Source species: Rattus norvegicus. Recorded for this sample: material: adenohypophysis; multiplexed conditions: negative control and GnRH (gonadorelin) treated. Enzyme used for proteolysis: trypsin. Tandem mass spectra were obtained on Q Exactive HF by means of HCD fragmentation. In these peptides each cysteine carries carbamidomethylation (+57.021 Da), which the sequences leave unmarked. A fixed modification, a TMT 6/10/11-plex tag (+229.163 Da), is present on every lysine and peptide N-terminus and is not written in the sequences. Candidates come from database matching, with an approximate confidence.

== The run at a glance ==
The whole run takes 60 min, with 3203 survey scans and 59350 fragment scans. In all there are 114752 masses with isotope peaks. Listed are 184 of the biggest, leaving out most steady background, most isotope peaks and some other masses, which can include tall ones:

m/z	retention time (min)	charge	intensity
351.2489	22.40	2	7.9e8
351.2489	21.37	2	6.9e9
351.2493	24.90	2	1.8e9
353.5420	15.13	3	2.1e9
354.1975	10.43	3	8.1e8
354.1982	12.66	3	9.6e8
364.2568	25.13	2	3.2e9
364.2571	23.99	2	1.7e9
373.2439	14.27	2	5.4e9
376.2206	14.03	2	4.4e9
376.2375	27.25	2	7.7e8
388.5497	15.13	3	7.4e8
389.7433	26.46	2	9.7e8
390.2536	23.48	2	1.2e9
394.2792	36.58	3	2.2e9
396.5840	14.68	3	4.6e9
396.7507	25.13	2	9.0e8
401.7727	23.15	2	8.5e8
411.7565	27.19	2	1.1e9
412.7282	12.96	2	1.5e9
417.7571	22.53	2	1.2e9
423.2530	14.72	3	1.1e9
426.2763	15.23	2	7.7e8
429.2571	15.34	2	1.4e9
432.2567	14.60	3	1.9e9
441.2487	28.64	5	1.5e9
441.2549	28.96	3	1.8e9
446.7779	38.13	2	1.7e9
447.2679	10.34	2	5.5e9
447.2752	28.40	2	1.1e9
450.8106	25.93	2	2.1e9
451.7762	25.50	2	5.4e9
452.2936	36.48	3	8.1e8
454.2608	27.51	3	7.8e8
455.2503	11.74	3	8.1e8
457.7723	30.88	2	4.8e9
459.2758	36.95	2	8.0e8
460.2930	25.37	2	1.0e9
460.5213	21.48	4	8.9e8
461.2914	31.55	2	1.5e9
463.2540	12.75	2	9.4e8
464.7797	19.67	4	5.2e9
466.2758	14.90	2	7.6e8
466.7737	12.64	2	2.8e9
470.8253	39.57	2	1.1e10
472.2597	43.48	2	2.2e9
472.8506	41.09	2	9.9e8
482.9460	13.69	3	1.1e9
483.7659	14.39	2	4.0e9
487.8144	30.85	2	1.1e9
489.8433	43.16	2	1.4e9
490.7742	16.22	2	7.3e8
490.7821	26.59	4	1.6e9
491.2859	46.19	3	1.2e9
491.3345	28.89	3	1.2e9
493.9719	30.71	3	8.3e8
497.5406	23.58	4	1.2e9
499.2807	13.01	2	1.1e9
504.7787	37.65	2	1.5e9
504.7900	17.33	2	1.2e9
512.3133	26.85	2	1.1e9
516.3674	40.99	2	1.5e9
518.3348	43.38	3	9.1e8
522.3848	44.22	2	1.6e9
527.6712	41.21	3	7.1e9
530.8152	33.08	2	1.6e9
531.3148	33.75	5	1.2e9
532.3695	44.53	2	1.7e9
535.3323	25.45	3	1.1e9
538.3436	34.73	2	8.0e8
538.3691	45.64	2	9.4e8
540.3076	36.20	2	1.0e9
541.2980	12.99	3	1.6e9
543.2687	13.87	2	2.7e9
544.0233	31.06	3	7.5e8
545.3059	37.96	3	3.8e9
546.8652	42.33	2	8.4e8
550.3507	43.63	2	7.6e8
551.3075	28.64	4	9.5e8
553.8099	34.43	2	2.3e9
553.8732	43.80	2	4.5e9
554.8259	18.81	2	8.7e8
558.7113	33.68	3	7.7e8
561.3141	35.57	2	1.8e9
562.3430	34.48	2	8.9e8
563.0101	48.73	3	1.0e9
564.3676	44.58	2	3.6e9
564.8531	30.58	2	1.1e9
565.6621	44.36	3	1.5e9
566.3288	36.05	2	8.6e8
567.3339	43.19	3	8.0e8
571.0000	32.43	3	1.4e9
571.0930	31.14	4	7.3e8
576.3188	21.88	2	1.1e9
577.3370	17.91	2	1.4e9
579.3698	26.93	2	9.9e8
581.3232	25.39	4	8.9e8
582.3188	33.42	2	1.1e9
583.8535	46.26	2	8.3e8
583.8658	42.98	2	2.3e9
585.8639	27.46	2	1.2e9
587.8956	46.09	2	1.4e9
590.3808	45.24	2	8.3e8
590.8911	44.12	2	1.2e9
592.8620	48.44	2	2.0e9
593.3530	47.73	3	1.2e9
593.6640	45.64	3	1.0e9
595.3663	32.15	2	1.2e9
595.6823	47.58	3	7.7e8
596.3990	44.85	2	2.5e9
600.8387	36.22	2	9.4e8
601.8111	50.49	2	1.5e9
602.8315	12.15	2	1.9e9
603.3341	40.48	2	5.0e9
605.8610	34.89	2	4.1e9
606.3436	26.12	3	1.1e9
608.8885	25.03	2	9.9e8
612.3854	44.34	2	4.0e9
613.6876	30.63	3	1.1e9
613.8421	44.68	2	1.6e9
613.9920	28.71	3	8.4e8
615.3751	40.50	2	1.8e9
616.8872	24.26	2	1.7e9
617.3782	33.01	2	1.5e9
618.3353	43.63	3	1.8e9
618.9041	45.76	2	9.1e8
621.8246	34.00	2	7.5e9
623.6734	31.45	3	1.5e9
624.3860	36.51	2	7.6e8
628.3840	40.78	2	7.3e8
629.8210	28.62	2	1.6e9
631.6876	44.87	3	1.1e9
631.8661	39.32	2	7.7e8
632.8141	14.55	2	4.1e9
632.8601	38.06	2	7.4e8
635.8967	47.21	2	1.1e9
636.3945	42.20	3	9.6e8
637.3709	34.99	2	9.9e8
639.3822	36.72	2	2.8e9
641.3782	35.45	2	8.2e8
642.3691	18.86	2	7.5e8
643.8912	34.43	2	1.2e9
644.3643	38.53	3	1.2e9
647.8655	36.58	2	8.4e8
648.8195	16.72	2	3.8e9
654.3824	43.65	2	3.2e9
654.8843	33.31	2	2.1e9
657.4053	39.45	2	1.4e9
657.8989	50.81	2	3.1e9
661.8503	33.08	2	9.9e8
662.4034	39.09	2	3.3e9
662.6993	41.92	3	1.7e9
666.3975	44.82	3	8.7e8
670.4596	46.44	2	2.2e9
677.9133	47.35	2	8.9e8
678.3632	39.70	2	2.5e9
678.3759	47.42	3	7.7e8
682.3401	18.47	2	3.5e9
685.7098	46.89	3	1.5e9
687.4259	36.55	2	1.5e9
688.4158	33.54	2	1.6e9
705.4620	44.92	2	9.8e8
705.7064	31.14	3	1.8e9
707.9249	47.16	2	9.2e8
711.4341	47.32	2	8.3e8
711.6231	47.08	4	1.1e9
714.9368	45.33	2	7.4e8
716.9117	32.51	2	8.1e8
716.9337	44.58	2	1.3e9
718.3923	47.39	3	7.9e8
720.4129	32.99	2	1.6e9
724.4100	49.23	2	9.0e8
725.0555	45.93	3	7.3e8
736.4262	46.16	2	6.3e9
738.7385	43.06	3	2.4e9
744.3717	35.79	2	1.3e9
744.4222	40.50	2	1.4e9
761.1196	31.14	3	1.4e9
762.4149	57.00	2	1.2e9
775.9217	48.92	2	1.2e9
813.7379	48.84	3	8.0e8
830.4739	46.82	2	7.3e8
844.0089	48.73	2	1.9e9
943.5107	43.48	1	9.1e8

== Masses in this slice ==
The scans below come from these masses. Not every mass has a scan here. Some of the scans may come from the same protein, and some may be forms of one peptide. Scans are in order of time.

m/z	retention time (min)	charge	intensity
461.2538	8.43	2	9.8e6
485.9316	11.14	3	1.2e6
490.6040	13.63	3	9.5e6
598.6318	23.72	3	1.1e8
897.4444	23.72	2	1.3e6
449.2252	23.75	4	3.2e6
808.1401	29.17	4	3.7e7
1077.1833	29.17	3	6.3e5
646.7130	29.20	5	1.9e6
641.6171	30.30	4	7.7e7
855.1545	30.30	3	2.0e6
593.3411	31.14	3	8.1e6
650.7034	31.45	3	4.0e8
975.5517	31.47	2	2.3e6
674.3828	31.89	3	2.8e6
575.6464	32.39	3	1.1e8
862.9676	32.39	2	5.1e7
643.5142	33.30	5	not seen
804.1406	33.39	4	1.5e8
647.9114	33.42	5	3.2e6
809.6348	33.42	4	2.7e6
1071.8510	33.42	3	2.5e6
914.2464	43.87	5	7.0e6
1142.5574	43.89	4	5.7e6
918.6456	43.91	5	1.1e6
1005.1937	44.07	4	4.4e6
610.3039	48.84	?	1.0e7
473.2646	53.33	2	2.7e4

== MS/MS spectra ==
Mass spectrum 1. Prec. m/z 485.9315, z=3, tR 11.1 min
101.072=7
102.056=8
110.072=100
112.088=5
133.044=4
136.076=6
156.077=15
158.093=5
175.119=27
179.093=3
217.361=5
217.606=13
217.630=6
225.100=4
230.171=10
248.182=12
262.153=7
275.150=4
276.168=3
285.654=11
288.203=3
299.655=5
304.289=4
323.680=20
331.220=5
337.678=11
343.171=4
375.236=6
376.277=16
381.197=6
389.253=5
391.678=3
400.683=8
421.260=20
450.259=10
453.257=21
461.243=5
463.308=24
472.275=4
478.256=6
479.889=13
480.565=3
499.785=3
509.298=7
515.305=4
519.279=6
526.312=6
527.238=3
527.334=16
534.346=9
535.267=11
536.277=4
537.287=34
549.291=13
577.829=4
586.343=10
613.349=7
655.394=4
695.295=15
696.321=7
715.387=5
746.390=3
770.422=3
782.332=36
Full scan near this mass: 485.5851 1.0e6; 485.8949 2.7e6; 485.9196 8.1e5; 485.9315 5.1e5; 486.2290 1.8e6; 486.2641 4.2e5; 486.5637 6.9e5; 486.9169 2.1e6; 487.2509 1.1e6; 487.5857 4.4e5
Peptide: TPSAEQSHITR (99%)
Labelled peaks: {"imm. Q": 101.072, "imm. E": 102.056, "imm. H": 110.072, "imm. R-17": 112.088, "y1-17": 158.093, "y1": 175.119, "tag ion": 230.171, "y2": 276.168, "b1": 331.220, "y3": 389.253, "b3": 515.305, "y4": 526.312, "b4": 586.343, "y5": 613.349, "b5": 715.387}
Probably mixed in: GYSHSCCLSR/3 at m/z 485.89, with y2 262.153, y3 375.236, b2 450.259, y4 535.267, b3 537.287, y5 695.295, y6 782.332

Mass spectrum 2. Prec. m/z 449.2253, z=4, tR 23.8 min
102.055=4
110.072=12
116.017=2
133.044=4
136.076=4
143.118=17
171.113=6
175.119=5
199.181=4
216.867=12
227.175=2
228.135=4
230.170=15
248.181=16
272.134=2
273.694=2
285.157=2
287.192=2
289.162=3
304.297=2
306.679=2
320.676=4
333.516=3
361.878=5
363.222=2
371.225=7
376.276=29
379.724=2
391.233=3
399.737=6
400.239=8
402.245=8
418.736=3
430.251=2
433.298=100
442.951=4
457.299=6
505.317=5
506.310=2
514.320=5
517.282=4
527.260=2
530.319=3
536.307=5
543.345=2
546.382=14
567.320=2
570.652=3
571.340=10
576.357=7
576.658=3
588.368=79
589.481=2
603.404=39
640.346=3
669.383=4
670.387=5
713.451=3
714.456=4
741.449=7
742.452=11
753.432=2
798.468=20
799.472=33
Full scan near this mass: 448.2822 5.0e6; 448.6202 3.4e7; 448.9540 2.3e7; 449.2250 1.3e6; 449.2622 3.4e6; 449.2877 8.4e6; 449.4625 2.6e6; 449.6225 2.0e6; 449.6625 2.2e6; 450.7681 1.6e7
Peptide: HCLLTCEDCK (90%)
Labelled peaks: {"imm. E": 102.055, "imm. H": 110.072, "imm. C(cam)": 133.044, "tag ion": 230.170, "b3(2+)": 320.676, "y1": 376.276, "b5-18(2+)": 418.736, "b2": 527.260, "y2": 536.307, "b3": 640.346, "b4": 753.432}

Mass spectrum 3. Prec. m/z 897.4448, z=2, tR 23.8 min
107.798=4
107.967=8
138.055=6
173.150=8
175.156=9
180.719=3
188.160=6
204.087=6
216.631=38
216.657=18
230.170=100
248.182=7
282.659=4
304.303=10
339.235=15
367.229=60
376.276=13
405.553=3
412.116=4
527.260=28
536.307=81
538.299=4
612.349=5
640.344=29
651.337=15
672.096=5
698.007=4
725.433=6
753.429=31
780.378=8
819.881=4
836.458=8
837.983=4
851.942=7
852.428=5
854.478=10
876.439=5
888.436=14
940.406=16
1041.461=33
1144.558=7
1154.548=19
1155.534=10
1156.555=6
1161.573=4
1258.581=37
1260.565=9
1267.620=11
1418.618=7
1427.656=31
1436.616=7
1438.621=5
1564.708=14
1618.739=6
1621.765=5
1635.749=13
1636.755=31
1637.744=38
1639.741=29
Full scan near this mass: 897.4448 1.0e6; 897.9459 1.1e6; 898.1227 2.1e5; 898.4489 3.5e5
The same neutral mass as scan 2, in a different charge state and at about the same time. The peaks in common include scan 2's b2, b3, b4, y1 and y2.
Peptide: HCLLTCEDCK (99%)
Labelled peaks: {"tag ion": 230.170, "a1": 339.235, "b1": 367.229, "y1": 376.276, "b2": 527.260, "y2": 536.307, "a3": 612.349, "b3": 640.344, "y3": 651.337, "a4": 725.433, "b4": 753.429, "y4": 780.378, "b5-18": 836.458, "b5": 854.478, "precursor-18(2+)": 888.436, "y5": 940.406, "y6": 1041.461, "y7": 1154.548, "b8": 1258.581, "y8": 1267.620, "b9": 1418.618, "y9": 1427.656}

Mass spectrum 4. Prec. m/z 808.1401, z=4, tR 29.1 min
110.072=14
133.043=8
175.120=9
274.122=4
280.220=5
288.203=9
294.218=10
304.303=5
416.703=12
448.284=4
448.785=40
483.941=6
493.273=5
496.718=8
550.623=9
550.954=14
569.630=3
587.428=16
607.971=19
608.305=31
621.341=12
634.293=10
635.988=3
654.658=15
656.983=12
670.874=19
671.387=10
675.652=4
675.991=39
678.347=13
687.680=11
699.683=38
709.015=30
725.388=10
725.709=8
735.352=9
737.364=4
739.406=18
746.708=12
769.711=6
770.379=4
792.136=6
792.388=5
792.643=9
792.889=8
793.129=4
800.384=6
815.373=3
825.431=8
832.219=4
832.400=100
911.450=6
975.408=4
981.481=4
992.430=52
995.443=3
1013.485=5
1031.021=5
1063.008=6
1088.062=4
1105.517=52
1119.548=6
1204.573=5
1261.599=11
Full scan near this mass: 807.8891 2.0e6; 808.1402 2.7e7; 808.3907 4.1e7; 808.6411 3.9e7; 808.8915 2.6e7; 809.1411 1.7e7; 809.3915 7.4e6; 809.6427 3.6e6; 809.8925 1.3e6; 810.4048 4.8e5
Peptide: KPPDAGGCVHGDGDM(ox)GVLCPTGCELR (99%)
Labelled peaks: {"imm. H": 110.072, "imm. C(cam)": 133.043, "y1": 175.120, "internal-LC": 274.122, "y2": 288.203, "b1(2+)": 294.218, "y7(2+)": 416.703, "b4(2+)": 448.785, "b10(3+)": 493.273, "y8(2+)": 496.718, "b12(3+)": 550.623, "b12(3+)+i": 550.954, "b13(3+)": 569.630, "b1": 587.428, "b14(3+)": 607.971, "b14(3+)+i": 608.305, "b8(2+)": 621.341, "y5": 634.293, "b15(3+)": 656.983, "b9(2+)": 670.874, "b16(3+)": 675.991, "b17(3+)": 709.015, "y6": 735.352, "b10(2+)": 739.406, "b18(3+)": 746.708, "precursor-64(4+)": 792.136, "precursor-64(4+)+i": 792.388, "precursor-64(4+)+2i": 792.643, "precursor-64(4+)+3i": 792.889, "y7-17": 815.373, "b12(2+)": 825.431, "y7": 832.400, "b14(2+)": 911.450, "y8-17": 975.408, "y8": 992.430, "b16(2+)": 1013.485, "b17(2+)": 1063.008, "y9": 1105.517, "b18(2+)": 1119.548, "y10": 1204.573, "y11": 1261.599}

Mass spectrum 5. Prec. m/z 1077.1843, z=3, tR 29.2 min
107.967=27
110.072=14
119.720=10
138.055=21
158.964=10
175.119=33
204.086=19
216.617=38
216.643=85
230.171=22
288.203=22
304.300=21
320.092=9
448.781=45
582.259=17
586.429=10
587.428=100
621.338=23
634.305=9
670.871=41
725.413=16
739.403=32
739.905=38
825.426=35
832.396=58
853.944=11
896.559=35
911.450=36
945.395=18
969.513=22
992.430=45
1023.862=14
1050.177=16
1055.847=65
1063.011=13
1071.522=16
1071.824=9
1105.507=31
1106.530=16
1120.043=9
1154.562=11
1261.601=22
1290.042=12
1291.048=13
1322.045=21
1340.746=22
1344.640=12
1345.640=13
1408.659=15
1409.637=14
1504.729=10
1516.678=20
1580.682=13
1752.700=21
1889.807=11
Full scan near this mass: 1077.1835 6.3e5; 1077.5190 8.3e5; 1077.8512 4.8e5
Same neutral mass as scan 4, in a different charge state and at about the same time. The peaks in common include scan 4's b17(2+), y1, y2, y5, y7, y8, y9 and y11.
Peptide: KPPDAGGCVHGDGDM(ox)GVLCPTGCELR (99%)
Labelled peaks: {"imm. H": 110.072, "y1": 175.119, "tag ion": 230.171, "y2": 288.203, "internal-GDM(ox)": 320.092, "b4(2+)": 448.781, "b1": 587.428, "b8(2+)": 621.338, "y5": 634.305, "b9(2+)": 670.871, "b10(2+)": 739.403, "b10(2+)+i": 739.905, "b12(2+)": 825.426, "y7": 832.396, "b13(2+)": 853.944, "b4": 896.559, "b14(2+)": 911.450, "y17(2+)": 945.395, "y8": 992.430, "precursor-64(3+)": 1055.847, "b17(2+)": 1063.011, "y9": 1105.507, "y11": 1261.601, "y25(2+)": 1322.045, "b9": 1340.746, "y12-64": 1344.640, "y12-64+i": 1345.640, "y14-64": 1516.678, "y14": 1580.682, "y17": 1889.807}

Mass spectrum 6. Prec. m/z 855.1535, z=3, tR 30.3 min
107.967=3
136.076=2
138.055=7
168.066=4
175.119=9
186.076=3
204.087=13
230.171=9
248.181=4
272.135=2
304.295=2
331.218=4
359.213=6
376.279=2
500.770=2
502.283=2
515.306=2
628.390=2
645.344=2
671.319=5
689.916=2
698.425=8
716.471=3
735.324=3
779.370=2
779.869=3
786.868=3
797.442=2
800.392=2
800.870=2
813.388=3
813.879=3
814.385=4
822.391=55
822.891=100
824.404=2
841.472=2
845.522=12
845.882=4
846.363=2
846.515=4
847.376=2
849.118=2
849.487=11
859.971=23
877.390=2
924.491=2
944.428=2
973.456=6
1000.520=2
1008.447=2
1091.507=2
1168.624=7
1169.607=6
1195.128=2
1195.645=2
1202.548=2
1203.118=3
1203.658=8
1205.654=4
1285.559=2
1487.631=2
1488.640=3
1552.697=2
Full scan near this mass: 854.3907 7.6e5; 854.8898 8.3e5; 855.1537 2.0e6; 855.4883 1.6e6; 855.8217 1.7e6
Peptide: KEEPPSLRPAPPPISGGGYR (90%)
Labelled peaks: {"imm. Y": 136.076, "y1": 175.119, "tag ion": 230.171, "y10(2+)": 500.770, "b8-17(2+)": 689.916, "b8(2+)": 698.425, "b2": 716.471, "b3": 845.522, "precursor-17(3+)": 849.487, "y17(2+)": 859.971, "y18(2+)": 924.491, "y10": 1000.520, "y12": 1168.624}

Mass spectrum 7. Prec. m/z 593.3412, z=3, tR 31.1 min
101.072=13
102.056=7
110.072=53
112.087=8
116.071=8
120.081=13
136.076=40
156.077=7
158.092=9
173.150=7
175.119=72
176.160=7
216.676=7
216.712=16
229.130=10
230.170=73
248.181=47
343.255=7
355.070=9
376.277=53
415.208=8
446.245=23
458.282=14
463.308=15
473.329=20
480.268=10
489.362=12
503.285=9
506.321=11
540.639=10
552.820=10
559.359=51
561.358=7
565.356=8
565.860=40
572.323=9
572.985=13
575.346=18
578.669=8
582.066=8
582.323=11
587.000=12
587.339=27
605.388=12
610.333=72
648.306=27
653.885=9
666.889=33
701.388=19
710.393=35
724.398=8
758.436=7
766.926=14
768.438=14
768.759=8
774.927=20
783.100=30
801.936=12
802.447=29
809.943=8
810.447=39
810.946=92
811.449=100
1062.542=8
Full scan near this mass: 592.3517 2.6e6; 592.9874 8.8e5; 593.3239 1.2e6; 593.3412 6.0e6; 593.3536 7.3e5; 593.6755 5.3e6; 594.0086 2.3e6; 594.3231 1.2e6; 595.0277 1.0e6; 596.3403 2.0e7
Peptide: TDSDKVDLSIAR (99%)
Labelled peaks: {"imm. R-17": 112.087, "y1-17": 158.092, "y1": 175.119, "y2-17": 229.130, "tag ion": 230.170, "b2": 446.245, "b5(2+)": 503.285, "b6(2+)": 552.820, "y5": 559.359, "y8(2+)": 565.860, "precursor-18(3+)": 587.339, "b7(2+)": 610.333, "b4": 648.306, "y10(2+)": 666.889, "b9-18(2+)": 701.388, "b9(2+)": 710.393, "y11(2+)": 724.398, "b10(2+)": 766.926, "b11(2+)": 802.447}

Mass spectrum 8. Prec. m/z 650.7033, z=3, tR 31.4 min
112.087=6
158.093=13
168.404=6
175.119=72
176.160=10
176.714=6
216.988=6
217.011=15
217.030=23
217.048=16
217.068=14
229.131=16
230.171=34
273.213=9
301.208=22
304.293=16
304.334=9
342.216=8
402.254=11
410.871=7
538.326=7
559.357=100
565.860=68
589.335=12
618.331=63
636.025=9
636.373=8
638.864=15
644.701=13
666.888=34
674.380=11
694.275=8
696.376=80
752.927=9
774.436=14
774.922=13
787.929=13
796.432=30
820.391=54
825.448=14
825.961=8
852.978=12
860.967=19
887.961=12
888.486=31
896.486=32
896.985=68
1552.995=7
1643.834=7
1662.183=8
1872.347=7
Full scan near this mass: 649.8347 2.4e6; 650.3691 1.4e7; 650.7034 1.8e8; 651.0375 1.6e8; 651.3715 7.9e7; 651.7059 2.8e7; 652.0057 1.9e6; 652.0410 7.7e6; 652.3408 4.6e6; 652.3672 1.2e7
Relative to scan 7, this peptide measures about 172.09 Da heavier. The peaks in common include scan 7's y1, y5, y8(2+) and y10(2+). Moved by the same mass, divided by the ion's charge: that scan's b2 to 618.331 (b4 here), b4 to 820.391 (b6 here), b5(2+) to 589.335 (b7(2+) here), b6(2+) to 638.864 (b8(2+) here), b7(2+) to 696.376 (b9(2+) here).
Peptide: ATTDSDKVDLSIAR (99%)
Labelled peaks: {"imm. R-17": 112.087, "y1-17": 158.093, "y1": 175.119, "y2-17": 229.131, "tag ion": 230.171, "a1": 273.213, "b1": 301.208, "y3-17": 342.216, "b2": 402.254, "y5": 559.357, "y8(2+)": 565.860, "b7(2+)": 589.335, "b4": 618.331, "b8(2+)": 638.864, "precursor-18(3+)": 644.701, "y10(2+)": 666.888, "y6": 674.380, "b9(2+)": 696.376, "b10(2+)": 752.927, "y12(2+)": 774.922, "b11-17(2+)": 787.929, "b11(2+)": 796.432, "b6": 820.391, "y13(2+)": 825.448, "b12(2+)": 852.978, "b13(2+)": 888.486}

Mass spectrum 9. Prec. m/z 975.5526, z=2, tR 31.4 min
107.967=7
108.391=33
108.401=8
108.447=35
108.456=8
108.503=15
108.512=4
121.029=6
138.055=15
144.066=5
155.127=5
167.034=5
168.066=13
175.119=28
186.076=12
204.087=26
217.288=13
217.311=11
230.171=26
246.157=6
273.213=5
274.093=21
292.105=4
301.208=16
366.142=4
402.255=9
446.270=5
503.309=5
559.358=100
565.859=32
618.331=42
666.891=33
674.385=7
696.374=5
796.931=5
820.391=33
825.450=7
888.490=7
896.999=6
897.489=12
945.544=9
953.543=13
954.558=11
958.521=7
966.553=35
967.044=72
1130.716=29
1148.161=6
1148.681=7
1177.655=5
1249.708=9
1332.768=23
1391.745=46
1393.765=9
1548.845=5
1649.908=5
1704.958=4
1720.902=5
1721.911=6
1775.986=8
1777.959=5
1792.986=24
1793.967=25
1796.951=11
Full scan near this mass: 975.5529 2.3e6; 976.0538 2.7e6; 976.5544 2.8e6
The same neutral mass as scan 8, at another charge and at about the same time. The peaks in common include that scan's b9(2+), b13(2+), y1, y5, y6, y8(2+), y10(2+) and y13(2+).
Peptide: ATTDSDKVDLSIAR (99%)
Labelled peaks: {"y1": 175.119, "tag ion": 230.171, "y2": 246.157, "a1": 273.213, "b1": 301.208, "b2": 402.255, "y4": 446.270, "b3": 503.309, "y5": 559.358, "y8(2+)": 565.859, "b4": 618.331, "y10(2+)": 666.891, "y6": 674.385, "b9(2+)": 696.374, "b6": 820.391, "y13(2+)": 825.450, "b13(2+)": 888.490, "precursor-18(2+)": 966.553, "precursor-17(2+)": 967.044, "y8": 1130.716, "b7": 1177.655, "y10": 1332.768, "b9": 1391.745, "y12": 1548.845, "y13": 1649.908, "b12": 1704.958, "b13": 1775.986}

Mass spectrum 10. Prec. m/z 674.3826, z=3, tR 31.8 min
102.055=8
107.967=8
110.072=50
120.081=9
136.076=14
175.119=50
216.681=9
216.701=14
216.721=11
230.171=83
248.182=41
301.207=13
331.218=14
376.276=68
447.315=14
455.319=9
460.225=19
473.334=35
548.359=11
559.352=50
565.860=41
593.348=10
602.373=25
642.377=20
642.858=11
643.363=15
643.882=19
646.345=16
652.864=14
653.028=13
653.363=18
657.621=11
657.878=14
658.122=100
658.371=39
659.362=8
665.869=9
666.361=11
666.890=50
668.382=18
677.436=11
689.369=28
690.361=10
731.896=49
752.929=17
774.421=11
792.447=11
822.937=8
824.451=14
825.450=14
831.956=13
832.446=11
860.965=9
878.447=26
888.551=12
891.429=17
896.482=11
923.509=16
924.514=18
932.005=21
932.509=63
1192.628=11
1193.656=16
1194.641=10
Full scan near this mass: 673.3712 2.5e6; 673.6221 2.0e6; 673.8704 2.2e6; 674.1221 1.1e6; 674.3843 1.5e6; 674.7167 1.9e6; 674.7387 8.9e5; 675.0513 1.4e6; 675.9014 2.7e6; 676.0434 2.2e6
Against scan 9, this peptide measures about 71.04 Da heavier. Shared peaks include scan 9's b1, y1, y5, y8(2+), y10(2+) and y13(2+). Moved by the same mass, divided by the ion's charge: that scan's b4 to 689.369 (b5 here), b6 to 891.429 (b7 here), b9(2+) to 731.896 (b10(2+) here).
Peptide: AATTDSDKVDLSIAR (99%)
Labelled peaks: {"y1": 175.119, "tag ion": 230.171, "b1": 301.207, "y5": 559.352, "y8(2+)": 565.860, "y10-18(2+)": 657.878, "y10-17(2+)": 658.371, "b9-17(2+)": 665.869, "y10(2+)": 666.890, "precursor-18(3+)": 668.382, "b5": 689.369, "b10(2+)": 731.896, "y13(2+)": 825.450, "b12(2+)": 831.956, "y14(2+)": 860.965, "b7": 891.429}

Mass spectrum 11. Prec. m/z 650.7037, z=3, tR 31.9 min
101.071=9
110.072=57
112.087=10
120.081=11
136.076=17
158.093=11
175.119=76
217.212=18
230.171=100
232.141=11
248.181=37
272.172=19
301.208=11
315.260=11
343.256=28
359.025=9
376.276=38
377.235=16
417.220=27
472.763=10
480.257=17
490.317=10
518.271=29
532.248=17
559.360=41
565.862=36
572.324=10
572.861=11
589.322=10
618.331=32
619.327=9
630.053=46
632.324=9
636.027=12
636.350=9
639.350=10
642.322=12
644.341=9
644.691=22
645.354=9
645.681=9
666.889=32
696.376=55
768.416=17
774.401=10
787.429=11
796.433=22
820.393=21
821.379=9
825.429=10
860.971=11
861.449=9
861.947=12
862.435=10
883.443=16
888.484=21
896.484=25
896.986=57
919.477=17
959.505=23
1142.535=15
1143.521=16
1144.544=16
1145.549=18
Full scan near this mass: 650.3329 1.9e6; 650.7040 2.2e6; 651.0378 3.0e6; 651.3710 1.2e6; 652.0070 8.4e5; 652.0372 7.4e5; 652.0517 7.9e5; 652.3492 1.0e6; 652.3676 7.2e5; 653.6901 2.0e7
The same precursor as scan 8. Recurring here: that scan's b6, b7(2+), b9(2+), b11(2+), y1, y5, y8(2+) and y10(2+).
Peptide: ATTDSDKVDLSIAR (99%)
Labelled peaks: {"imm. R-17": 112.087, "y1-17": 158.093, "y1": 175.119, "tag ion": 230.171, "b1": 301.208, "y5": 559.360, "y8(2+)": 565.862, "b7(2+)": 589.322, "b4": 618.331, "y10(2+)": 666.889, "b9(2+)": 696.376, "b11-18(2+)": 787.429, "b11(2+)": 796.433, "b6": 820.393}

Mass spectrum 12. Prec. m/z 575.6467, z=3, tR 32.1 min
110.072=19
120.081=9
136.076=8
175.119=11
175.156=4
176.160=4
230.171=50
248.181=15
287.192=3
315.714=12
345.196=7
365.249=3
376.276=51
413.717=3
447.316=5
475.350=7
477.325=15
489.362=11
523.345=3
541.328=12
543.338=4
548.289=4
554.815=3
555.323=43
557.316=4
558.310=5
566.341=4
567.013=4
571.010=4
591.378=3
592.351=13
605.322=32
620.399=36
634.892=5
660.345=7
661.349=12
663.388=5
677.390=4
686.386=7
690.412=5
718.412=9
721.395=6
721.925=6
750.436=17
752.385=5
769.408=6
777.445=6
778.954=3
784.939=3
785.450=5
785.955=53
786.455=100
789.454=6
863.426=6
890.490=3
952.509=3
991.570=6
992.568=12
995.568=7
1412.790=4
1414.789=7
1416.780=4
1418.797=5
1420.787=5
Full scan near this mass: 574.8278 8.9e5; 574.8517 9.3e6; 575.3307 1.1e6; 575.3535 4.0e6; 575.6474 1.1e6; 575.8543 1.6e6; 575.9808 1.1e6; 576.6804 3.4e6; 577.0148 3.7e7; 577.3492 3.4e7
Peptide: GFGNIATNEDTK (99%)
Labelled peaks: {"imm. F": 120.081, "tag ion": 230.171, "b1": 287.192, "y1": 376.276, "y2": 477.325, "y3": 592.351, "b4": 605.322, "a5": 690.412, "b5": 718.412, "y4": 721.395, "b6": 789.454, "b7": 890.490}

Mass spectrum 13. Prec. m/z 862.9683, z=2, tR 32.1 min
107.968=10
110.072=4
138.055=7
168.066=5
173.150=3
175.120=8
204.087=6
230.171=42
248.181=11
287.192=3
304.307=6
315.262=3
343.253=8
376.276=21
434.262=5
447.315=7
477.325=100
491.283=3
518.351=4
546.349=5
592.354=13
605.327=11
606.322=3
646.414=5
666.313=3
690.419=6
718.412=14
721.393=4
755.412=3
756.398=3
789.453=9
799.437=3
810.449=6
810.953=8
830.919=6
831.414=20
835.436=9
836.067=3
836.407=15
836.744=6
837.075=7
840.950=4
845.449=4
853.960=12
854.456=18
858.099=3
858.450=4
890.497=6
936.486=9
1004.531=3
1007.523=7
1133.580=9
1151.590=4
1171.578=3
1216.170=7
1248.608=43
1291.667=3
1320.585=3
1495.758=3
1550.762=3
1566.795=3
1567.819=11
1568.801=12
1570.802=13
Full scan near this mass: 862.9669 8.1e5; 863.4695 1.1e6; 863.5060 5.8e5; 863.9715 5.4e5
The same neutral mass as scan 12, at another charge and at about the same time. The peaks in common include scan 12's b4, b5, b6, b7, y1, y2, y3 and y4.
Peptide: GFGNIATNEDTK (99%)
Labelled peaks: {"tag ion": 230.171, "b1": 287.192, "y1": 376.276, "b2": 434.262, "y2": 477.325, "b3": 491.283, "y3": 592.354, "b4": 605.327, "a5": 690.419, "b5": 718.412, "y4": 721.393, "b6": 789.453, "y5": 835.436, "precursor-18(2+)": 853.960, "precursor-17(2+)": 854.456, "b7": 890.497, "y6": 936.486, "b8": 1004.531, "y7": 1007.523, "b9": 1133.580, "b10": 1248.608, "y10": 1291.667}

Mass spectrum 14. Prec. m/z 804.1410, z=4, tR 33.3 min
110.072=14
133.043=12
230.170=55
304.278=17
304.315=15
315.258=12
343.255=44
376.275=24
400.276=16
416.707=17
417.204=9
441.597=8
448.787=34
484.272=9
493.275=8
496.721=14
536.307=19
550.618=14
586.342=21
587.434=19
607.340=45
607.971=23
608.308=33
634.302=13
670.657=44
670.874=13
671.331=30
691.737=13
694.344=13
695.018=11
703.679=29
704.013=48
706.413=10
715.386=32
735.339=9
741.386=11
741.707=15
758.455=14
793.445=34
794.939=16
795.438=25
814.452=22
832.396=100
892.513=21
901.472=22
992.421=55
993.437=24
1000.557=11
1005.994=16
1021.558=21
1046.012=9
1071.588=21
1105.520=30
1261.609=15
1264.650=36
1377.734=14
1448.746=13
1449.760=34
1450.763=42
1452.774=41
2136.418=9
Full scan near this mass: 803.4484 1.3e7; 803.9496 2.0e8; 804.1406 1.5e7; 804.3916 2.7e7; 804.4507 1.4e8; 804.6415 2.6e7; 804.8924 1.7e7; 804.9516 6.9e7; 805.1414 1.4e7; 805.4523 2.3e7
Compared with scan 5, the neutral mass is about 16.00 Da lighter. Recurring here: that scan's b1, b4(2+), b9(2+), y5, y7, y8, y9 and y11.
Peptide: KPPDAGGCVHGDGDMGVLCPTGCELR (99%)
Labelled peaks: {"imm. H": 110.072, "imm. C(cam)": 133.043, "tag ion": 230.170, "y7(2+)": 416.707, "b4(2+)": 448.787, "b10(3+)": 493.275, "y8(2+)": 496.721, "b12(3+)": 550.618, "b1": 587.434, "b14(3+)": 607.971, "b14(3+)+i": 608.308, "y5": 634.302, "b16(3+)": 670.657, "b9(2+)": 670.874, "b17(3+)": 703.679, "b17(3+)+i": 704.013, "y6": 735.339, "b18(3+)": 741.386, "y7": 832.396, "y8": 992.421, "b17-18(2+)": 1046.012, "y9": 1105.520, "y11": 1261.609}
Probably mixed in: LGGEEVSVACK/2 at m/z 803.95, with y1 376.275, b2 400.276, y2 536.307, b4 586.342, y4 706.413, b5 715.386, y5 793.445, b6 814.452, y6 892.513, b8 1000.557, y7 1021.558, b9 1071.588, y10 1264.650

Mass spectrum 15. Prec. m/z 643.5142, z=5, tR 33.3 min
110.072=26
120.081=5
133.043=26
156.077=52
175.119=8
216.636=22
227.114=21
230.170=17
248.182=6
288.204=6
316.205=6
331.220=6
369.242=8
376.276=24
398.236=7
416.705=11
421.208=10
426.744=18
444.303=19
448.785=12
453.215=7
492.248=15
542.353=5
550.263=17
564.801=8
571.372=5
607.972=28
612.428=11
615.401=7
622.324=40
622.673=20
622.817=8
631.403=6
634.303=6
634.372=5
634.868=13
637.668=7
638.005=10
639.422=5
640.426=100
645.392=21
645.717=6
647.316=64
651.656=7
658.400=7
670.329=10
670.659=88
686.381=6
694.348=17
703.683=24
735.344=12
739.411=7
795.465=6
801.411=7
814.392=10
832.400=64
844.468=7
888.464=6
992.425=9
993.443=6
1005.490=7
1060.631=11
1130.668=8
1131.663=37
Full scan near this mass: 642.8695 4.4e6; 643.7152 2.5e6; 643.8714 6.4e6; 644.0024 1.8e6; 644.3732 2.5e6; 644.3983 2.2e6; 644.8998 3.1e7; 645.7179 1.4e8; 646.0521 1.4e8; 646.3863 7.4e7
The same neutral mass as scan 14, in a different charge state and at about the same time. The peaks in common include that scan's b14(3+), b16(3+), b17(3+), y5, y6, y7, y7(2+) and y8.
Peptide: KPPDAGGCVHGDGDMGVLCPTGCELR (90%)
Labelled peaks: {"imm. H": 110.072, "imm. C(cam)": 133.043, "y1": 175.119, "tag ion": 230.170, "y2": 288.204, "y7(2+)": 416.705, "b4(2+)": 448.785, "b14(3+)": 607.972, "y5": 634.303, "b15(3+)": 651.656, "b16(3+)": 670.659, "b17(3+)": 703.683, "y6": 735.344, "b10(2+)": 739.411, "y7-18": 814.392, "y7": 832.400, "y8": 992.425, "b16(2+)": 1005.490}

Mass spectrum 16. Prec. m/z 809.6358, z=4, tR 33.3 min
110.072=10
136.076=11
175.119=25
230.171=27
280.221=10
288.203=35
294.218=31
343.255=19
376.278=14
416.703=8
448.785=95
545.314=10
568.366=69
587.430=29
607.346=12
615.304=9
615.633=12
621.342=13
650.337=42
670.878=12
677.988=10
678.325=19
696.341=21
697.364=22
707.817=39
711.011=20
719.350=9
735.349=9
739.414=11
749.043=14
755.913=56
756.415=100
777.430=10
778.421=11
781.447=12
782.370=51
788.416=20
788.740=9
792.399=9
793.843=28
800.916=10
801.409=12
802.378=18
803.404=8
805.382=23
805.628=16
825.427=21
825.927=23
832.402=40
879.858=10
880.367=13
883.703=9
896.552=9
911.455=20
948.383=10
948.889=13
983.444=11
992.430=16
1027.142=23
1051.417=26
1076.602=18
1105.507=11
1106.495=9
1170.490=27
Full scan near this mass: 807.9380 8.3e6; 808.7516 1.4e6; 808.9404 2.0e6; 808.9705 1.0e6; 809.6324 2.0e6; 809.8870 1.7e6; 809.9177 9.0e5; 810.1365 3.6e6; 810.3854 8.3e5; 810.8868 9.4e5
Compared with scan 14, the neutral mass is about 21.98 Da heavier. Shared peaks include that scan's b1, b4(2+), b9(2+), y6, y7, y7(2+), y8 and y9. Shifted by that mass, divided by the ion's charge: scan 14's b14(3+) to 615.304, b16(3+) to 677.988, b17(3+) to 711.011.
Peptide: KPPDAGGCVHGDGDMGVLCPTGCELR plus a sodium ion in place of a proton (+21.982 Da), site not determined (90%)
Labelled peaks: {"imm. H": 110.072, "y1": 175.119, "tag ion": 230.171, "y2": 288.203, "b1(2+)": 294.218, "y7(2+)": 416.703, "b4(2+)": 448.785, "b1": 587.430, "b14(3+)": 615.304, "b14(3+)+i": 615.633, "b8(2+)": 621.342, "b9(2+)": 670.878, "b16(3+)": 677.988, "b16(3+)+i": 678.325, "b17(3+)": 711.011, "y6": 735.349, "b10(2+)": 739.414, "y14(2+)": 793.843, "precursor-17(4+)": 805.382, "precursor-17(4+)+i": 805.628, "b12(2+)": 825.427, "b12(2+)+i": 825.927, "y7": 832.402, "y16(2+)": 879.858, "y16(2+)+i": 880.367, "y25(3+)": 883.703, "b4": 896.552, "y17(2+)": 948.383, "y17(2+)+i": 948.889, "b24(3+)": 983.444, "y8": 992.430, "y9": 1105.507, "y22(2+)": 1170.490}

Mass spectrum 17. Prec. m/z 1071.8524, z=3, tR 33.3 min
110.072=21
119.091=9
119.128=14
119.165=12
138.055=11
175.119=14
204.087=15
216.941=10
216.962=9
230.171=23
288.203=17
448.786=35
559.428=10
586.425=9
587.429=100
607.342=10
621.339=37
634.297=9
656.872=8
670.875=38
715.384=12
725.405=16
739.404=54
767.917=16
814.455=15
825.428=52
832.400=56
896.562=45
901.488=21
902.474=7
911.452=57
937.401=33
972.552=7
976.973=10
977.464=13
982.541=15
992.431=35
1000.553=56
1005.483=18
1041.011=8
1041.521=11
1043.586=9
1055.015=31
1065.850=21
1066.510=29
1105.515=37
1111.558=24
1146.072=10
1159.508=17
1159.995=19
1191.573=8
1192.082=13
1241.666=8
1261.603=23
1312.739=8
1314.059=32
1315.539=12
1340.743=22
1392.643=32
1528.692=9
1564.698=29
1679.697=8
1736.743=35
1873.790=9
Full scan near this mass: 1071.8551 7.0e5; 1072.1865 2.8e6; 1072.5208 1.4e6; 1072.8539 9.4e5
The same neutral mass as scan 14, in a different charge state and at about the same time. Shared peaks include scan 14's b1, b4(2+), b9(2+), y5, y7, y8, y9 and y11.
Peptide: KPPDAGGCVHGDGDMGVLCPTGCELR (99%)
Labelled peaks: {"imm. H": 110.072, "y1": 175.119, "tag ion": 230.171, "y2": 288.203, "b4(2+)": 448.786, "b1": 587.429, "b8(2+)": 621.339, "y5": 634.297, "b9(2+)": 670.875, "b10(2+)": 739.404, "b11(2+)": 767.917, "b12(2+)": 825.428, "y7": 832.400, "b4": 896.562, "b14(2+)": 911.452, "y17(2+)": 937.401, "b15(2+)": 976.973, "y8": 992.431, "b16(2+)": 1005.483, "b17(2+)": 1055.015, "precursor-18(3+)": 1065.850, "y9": 1105.515, "b18(2+)": 1111.558, "b19(2+)": 1191.573, "b19(2+)+i": 1192.082, "b8": 1241.666, "y11": 1261.603, "a9": 1312.739, "y25(2+)": 1314.059, "b9": 1340.743, "y12": 1392.643, "y14": 1564.698, "y16": 1736.743, "y17": 1873.790}

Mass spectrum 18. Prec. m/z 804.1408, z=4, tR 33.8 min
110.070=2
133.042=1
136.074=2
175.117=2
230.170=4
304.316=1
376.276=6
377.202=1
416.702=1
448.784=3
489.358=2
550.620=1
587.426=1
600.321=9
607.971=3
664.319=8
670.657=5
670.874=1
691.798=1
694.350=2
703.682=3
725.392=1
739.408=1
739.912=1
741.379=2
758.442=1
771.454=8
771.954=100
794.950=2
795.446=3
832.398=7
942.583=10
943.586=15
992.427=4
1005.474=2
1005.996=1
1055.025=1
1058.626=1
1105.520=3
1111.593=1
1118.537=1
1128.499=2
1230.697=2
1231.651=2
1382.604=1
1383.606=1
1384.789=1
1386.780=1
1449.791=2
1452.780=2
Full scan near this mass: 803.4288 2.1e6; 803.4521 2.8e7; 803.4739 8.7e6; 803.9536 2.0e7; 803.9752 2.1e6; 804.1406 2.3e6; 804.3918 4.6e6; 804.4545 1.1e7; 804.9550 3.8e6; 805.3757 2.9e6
The same neutral mass as scan 15, in a different charge state and at about the same time. The peaks in common include scan 15's b14(3+), b16(2+), b16(3+), b17(3+), y1, y7, y7(2+) and y8.
Peptide: KPPDAGGCVHGDGDMGVLCPTGCELR (90%)
Labelled peaks: {"imm. H": 110.070, "imm. C(cam)": 133.042, "y1": 175.117, "tag ion": 230.170, "y7(2+)": 416.702, "b4(2+)": 448.784, "b12(3+)": 550.620, "b1": 587.426, "b14(3+)": 607.971, "b16(3+)": 670.657, "b9(2+)": 670.874, "b17(3+)": 703.682, "b10(2+)": 739.408, "b10(2+)+i": 739.912, "b18(3+)": 741.379, "y7": 832.398, "y8": 992.427, "b16(2+)": 1005.474, "b17(2+)": 1055.025, "y9": 1105.520}

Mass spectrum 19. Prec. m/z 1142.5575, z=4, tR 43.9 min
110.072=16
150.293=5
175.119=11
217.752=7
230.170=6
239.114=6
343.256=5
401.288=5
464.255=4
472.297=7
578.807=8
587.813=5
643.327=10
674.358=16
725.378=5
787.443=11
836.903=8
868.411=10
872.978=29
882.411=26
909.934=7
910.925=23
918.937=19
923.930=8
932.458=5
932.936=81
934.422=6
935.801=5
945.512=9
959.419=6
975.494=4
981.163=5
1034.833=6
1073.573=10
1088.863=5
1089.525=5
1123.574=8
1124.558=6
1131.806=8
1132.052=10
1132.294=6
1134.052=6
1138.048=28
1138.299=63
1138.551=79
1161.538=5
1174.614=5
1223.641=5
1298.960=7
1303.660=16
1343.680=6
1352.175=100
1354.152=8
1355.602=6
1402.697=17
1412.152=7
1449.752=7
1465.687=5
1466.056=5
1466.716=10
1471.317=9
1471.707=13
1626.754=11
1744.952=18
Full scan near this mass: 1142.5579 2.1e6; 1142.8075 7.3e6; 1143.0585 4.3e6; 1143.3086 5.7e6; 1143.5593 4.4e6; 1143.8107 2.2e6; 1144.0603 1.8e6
Peptide: LESDISAQTEYCHTPCTVNCNIPVVSGKECEEIIR (99%)
Labelled peaks: {"imm. H": 110.072, "y1": 175.119, "tag ion": 230.170, "internal-HT": 239.114, "b1": 343.256, "y3": 401.288, "b2": 472.297, "b4": 674.358, "y10(2+)": 725.378, "b5": 787.443, "y13(2+)": 872.978, "b13(2+)": 882.411, "b14-18(2+)": 923.930, "b14(2+)": 932.936, "b7": 945.512, "y23(3+)": 981.163, "b8": 1073.573, "y25(3+)": 1088.863, "y17(2+)": 1123.574, "precursor-18(4+)": 1138.048, "precursor-17(4+)": 1138.299, "precursor-17(4+)+i": 1138.551, "b18(2+)": 1161.538, "b9": 1174.614, "y19(2+)": 1223.641, "b10": 1303.660, "y21-17(2+)": 1343.680, "y21(2+)": 1352.175, "b21(2+)": 1355.602, "y22(2+)": 1402.697, "b22(2+)": 1412.152, "y10": 1449.752, "b11": 1466.716, "b12": 1626.754, "y13": 1744.952}

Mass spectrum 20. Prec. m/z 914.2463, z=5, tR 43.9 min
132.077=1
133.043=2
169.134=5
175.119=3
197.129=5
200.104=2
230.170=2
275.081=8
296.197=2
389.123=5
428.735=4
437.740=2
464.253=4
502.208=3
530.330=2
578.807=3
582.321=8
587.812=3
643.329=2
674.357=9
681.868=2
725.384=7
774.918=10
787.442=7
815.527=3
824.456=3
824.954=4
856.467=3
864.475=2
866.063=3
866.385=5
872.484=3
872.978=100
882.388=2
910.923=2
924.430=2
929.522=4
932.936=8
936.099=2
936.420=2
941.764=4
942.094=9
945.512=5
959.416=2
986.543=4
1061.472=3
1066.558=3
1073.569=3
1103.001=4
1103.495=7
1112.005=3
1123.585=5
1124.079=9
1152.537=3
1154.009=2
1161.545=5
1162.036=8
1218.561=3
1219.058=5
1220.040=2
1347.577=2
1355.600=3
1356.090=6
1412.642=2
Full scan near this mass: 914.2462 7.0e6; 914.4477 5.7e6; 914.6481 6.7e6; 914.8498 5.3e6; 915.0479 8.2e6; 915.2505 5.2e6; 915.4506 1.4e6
Same neutral mass as scan 19, in a different charge state and at about the same time. Shared peaks include scan 19's b8, b14(2+), b18(2+), b21(2+), y1, y10(2+), y13(2+) and y17(2+).
Peptide: LESDISAQTEYCHTPCTVNCNIPVVSGKECEEIIR (99%)
Labelled peaks: {"imm. C(cam)": 133.043, "internal-PV-28": 169.134, "y1": 175.119, "internal-PV": 197.129, "internal-AQ": 200.104, "tag ion": 230.170, "internal-NC": 275.081, "internal-PVV": 296.197, "internal-NCN": 389.123, "internal-NCNI": 502.208, "y4": 530.330, "y13(3+)": 582.321, "b4": 674.357, "y9(2+)": 681.868, "y10(2+)": 725.384, "y11(2+)": 774.918, "b5": 787.442, "y12(2+)": 824.456, "y12(2+)+i": 824.954, "b6-18": 856.467, "y13(2+)": 872.978, "b14-17(2+)": 924.430, "y14(2+)": 929.522, "b14(2+)": 932.936, "b7": 945.512, "y15(2+)": 986.543, "b16(2+)": 1061.472, "y16(2+)": 1066.558, "b8": 1073.569, "b17-18(2+)": 1103.001, "b17-17(2+)": 1103.495, "b17(2+)": 1112.005, "y17(2+)": 1123.585, "y17(2+)+i": 1124.079, "b18-18(2+)": 1152.537, "b18(2+)": 1161.545, "b19(2+)": 1218.561, "b19(2+)+i": 1219.058, "b21(2+)": 1355.600, "b21(2+)+i": 1356.090}

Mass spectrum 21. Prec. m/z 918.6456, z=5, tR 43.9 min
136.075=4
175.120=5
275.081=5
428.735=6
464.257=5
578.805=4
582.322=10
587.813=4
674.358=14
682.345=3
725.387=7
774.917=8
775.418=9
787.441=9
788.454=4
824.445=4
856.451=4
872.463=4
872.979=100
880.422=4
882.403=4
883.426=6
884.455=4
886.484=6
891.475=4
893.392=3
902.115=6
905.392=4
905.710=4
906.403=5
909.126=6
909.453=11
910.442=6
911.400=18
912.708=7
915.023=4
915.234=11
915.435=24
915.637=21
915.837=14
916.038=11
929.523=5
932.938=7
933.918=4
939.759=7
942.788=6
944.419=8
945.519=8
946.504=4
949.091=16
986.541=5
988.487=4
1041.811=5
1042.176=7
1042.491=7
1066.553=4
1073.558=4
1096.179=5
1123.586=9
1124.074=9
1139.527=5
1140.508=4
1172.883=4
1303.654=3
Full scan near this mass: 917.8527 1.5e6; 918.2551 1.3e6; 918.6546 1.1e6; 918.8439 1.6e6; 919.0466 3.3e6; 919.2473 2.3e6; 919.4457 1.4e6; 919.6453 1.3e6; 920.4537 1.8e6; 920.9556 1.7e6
Peptide: unknown

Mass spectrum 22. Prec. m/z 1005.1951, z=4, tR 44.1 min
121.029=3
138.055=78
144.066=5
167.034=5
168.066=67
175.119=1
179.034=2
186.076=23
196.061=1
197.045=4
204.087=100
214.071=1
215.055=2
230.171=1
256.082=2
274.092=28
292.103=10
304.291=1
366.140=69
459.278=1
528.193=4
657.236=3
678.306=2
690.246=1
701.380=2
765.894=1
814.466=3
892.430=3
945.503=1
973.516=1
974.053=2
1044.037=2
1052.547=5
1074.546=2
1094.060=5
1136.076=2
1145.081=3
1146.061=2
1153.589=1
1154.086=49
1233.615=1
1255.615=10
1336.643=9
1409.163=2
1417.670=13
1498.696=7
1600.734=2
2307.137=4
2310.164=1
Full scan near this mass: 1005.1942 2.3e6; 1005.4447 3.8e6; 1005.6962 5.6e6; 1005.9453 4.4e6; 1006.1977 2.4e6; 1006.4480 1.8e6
Peptide: GTAGNALMEGASQLVGEN(HexNAc4Hex5NeuAc1)R (90%)
Labelled peaks: {"HexNAc fragment oxonium": 138.055, "HexNAc fragment oxonium": 144.066, "HexNAc-2H2O oxonium": 168.066, "y1": 175.119, "HexNAc-H2O oxonium": 186.076, "HexNAc oxonium": 204.087, "tag ion": 230.171, "NeuAc-H2O oxonium": 274.092, "NeuAc oxonium": 292.103, "HexHexNAc oxonium": 366.140, "b3": 459.278, "Hex2HexNAc oxonium": 528.193, "HexHexNAcNeuAc oxonium": 657.236, "b6": 701.380, "b7": 814.466, "b8": 945.503, "y9": 973.516, "Y0(2+)": 1052.547, "b9": 1074.546, "Y1(2+)": 1154.086, "Y2(2+)": 1255.615, "Y3(2+)": 1336.643, "Y5(2+)": 1498.696, "Y1": 2307.137}

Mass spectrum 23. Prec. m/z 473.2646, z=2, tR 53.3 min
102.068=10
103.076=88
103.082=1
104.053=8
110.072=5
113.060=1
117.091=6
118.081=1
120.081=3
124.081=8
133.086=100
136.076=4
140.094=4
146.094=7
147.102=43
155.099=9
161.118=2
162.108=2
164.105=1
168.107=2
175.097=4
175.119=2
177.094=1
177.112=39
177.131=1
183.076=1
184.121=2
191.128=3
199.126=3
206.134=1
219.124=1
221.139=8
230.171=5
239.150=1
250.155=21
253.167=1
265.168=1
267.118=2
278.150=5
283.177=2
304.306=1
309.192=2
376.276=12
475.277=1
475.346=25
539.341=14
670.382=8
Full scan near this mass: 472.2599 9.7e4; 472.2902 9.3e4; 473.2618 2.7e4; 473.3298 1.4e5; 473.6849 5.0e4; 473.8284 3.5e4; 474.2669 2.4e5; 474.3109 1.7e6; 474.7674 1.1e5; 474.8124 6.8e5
Peptide: unassigned

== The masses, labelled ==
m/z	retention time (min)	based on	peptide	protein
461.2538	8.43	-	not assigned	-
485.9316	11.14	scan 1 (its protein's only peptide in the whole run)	TPSAEQSHITR	Mapkbp1 (rests on one peptide)
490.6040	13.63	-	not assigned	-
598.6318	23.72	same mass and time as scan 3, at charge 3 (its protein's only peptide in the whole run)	HCLLTCEDCK	Ociad2 (rests on one peptide)
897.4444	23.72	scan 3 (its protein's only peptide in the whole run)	HCLLTCEDCK	Ociad2 (rests on one peptide)
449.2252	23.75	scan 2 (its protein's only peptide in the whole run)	HCLLTCEDCK	Ociad2 (rests on one peptide)
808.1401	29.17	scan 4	KPPDAGGCVHGDGDM(ox)GVLCPTGCELR	Fgb
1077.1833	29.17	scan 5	KPPDAGGCVHGDGDM(ox)GVLCPTGCELR	Fgb
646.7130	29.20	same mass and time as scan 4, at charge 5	KPPDAGGCVHGDGDM(ox)GVLCPTGCELR	Fgb
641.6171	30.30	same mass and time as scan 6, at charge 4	KEEPPSLRPAPPPISGGGYR	Fgb
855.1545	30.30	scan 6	KEEPPSLRPAPPPISGGGYR	Fgb
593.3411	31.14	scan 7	TDSDKVDLSIAR	Fgb
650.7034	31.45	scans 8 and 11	ATTDSDKVDLSIAR	Fgb
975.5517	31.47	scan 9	ATTDSDKVDLSIAR	Fgb
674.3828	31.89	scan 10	AATTDSDKVDLSIAR	Fgb
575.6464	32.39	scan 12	GFGNIATNEDTK	Fgb
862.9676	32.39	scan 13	GFGNIATNEDTK	Fgb
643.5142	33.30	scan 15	KPPDAGGCVHGDGDMGVLCPTGCELR	Fgb
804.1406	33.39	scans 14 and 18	KPPDAGGCVHGDGDMGVLCPTGCELR	Fgb
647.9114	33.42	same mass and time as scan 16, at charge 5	KPPDAGGCVHGDGDMGVLCPTGCELR plus a sodium ion in place of a proton (+21.982 Da), site not determined	Fgb
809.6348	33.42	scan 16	KPPDAGGCVHGDGDMGVLCPTGCELR plus a sodium ion in place of a proton (+21.982 Da), site not determined	Fgb
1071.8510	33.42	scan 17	KPPDAGGCVHGDGDMGVLCPTGCELR	Fgb
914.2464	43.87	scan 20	LESDISAQTEYCHTPCTVNCNIPVVSGKECEEIIR	Fgb
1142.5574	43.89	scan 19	LESDISAQTEYCHTPCTVNCNIPVVSGKECEEIIR	Fgb
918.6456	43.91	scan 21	not assigned	-
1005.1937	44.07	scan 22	GTAGNALMEGASQLVGEN(HexNAc4Hex5NeuAc1)R	Fgb
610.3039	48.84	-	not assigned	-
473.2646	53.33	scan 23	not assigned	-

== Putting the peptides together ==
- Scans 4, 5, 6, 7, 8, 9, 10, 11, 12, 13, 14, 15, 16, 17, 18, 19, 20 and 22: 8 peptides of Fibrinogen beta chain (Fgb, P14480). These scans cover residues 18-32, 41-60, 76-101, 200-234, 290-301 and 365-383 of its 479 residues.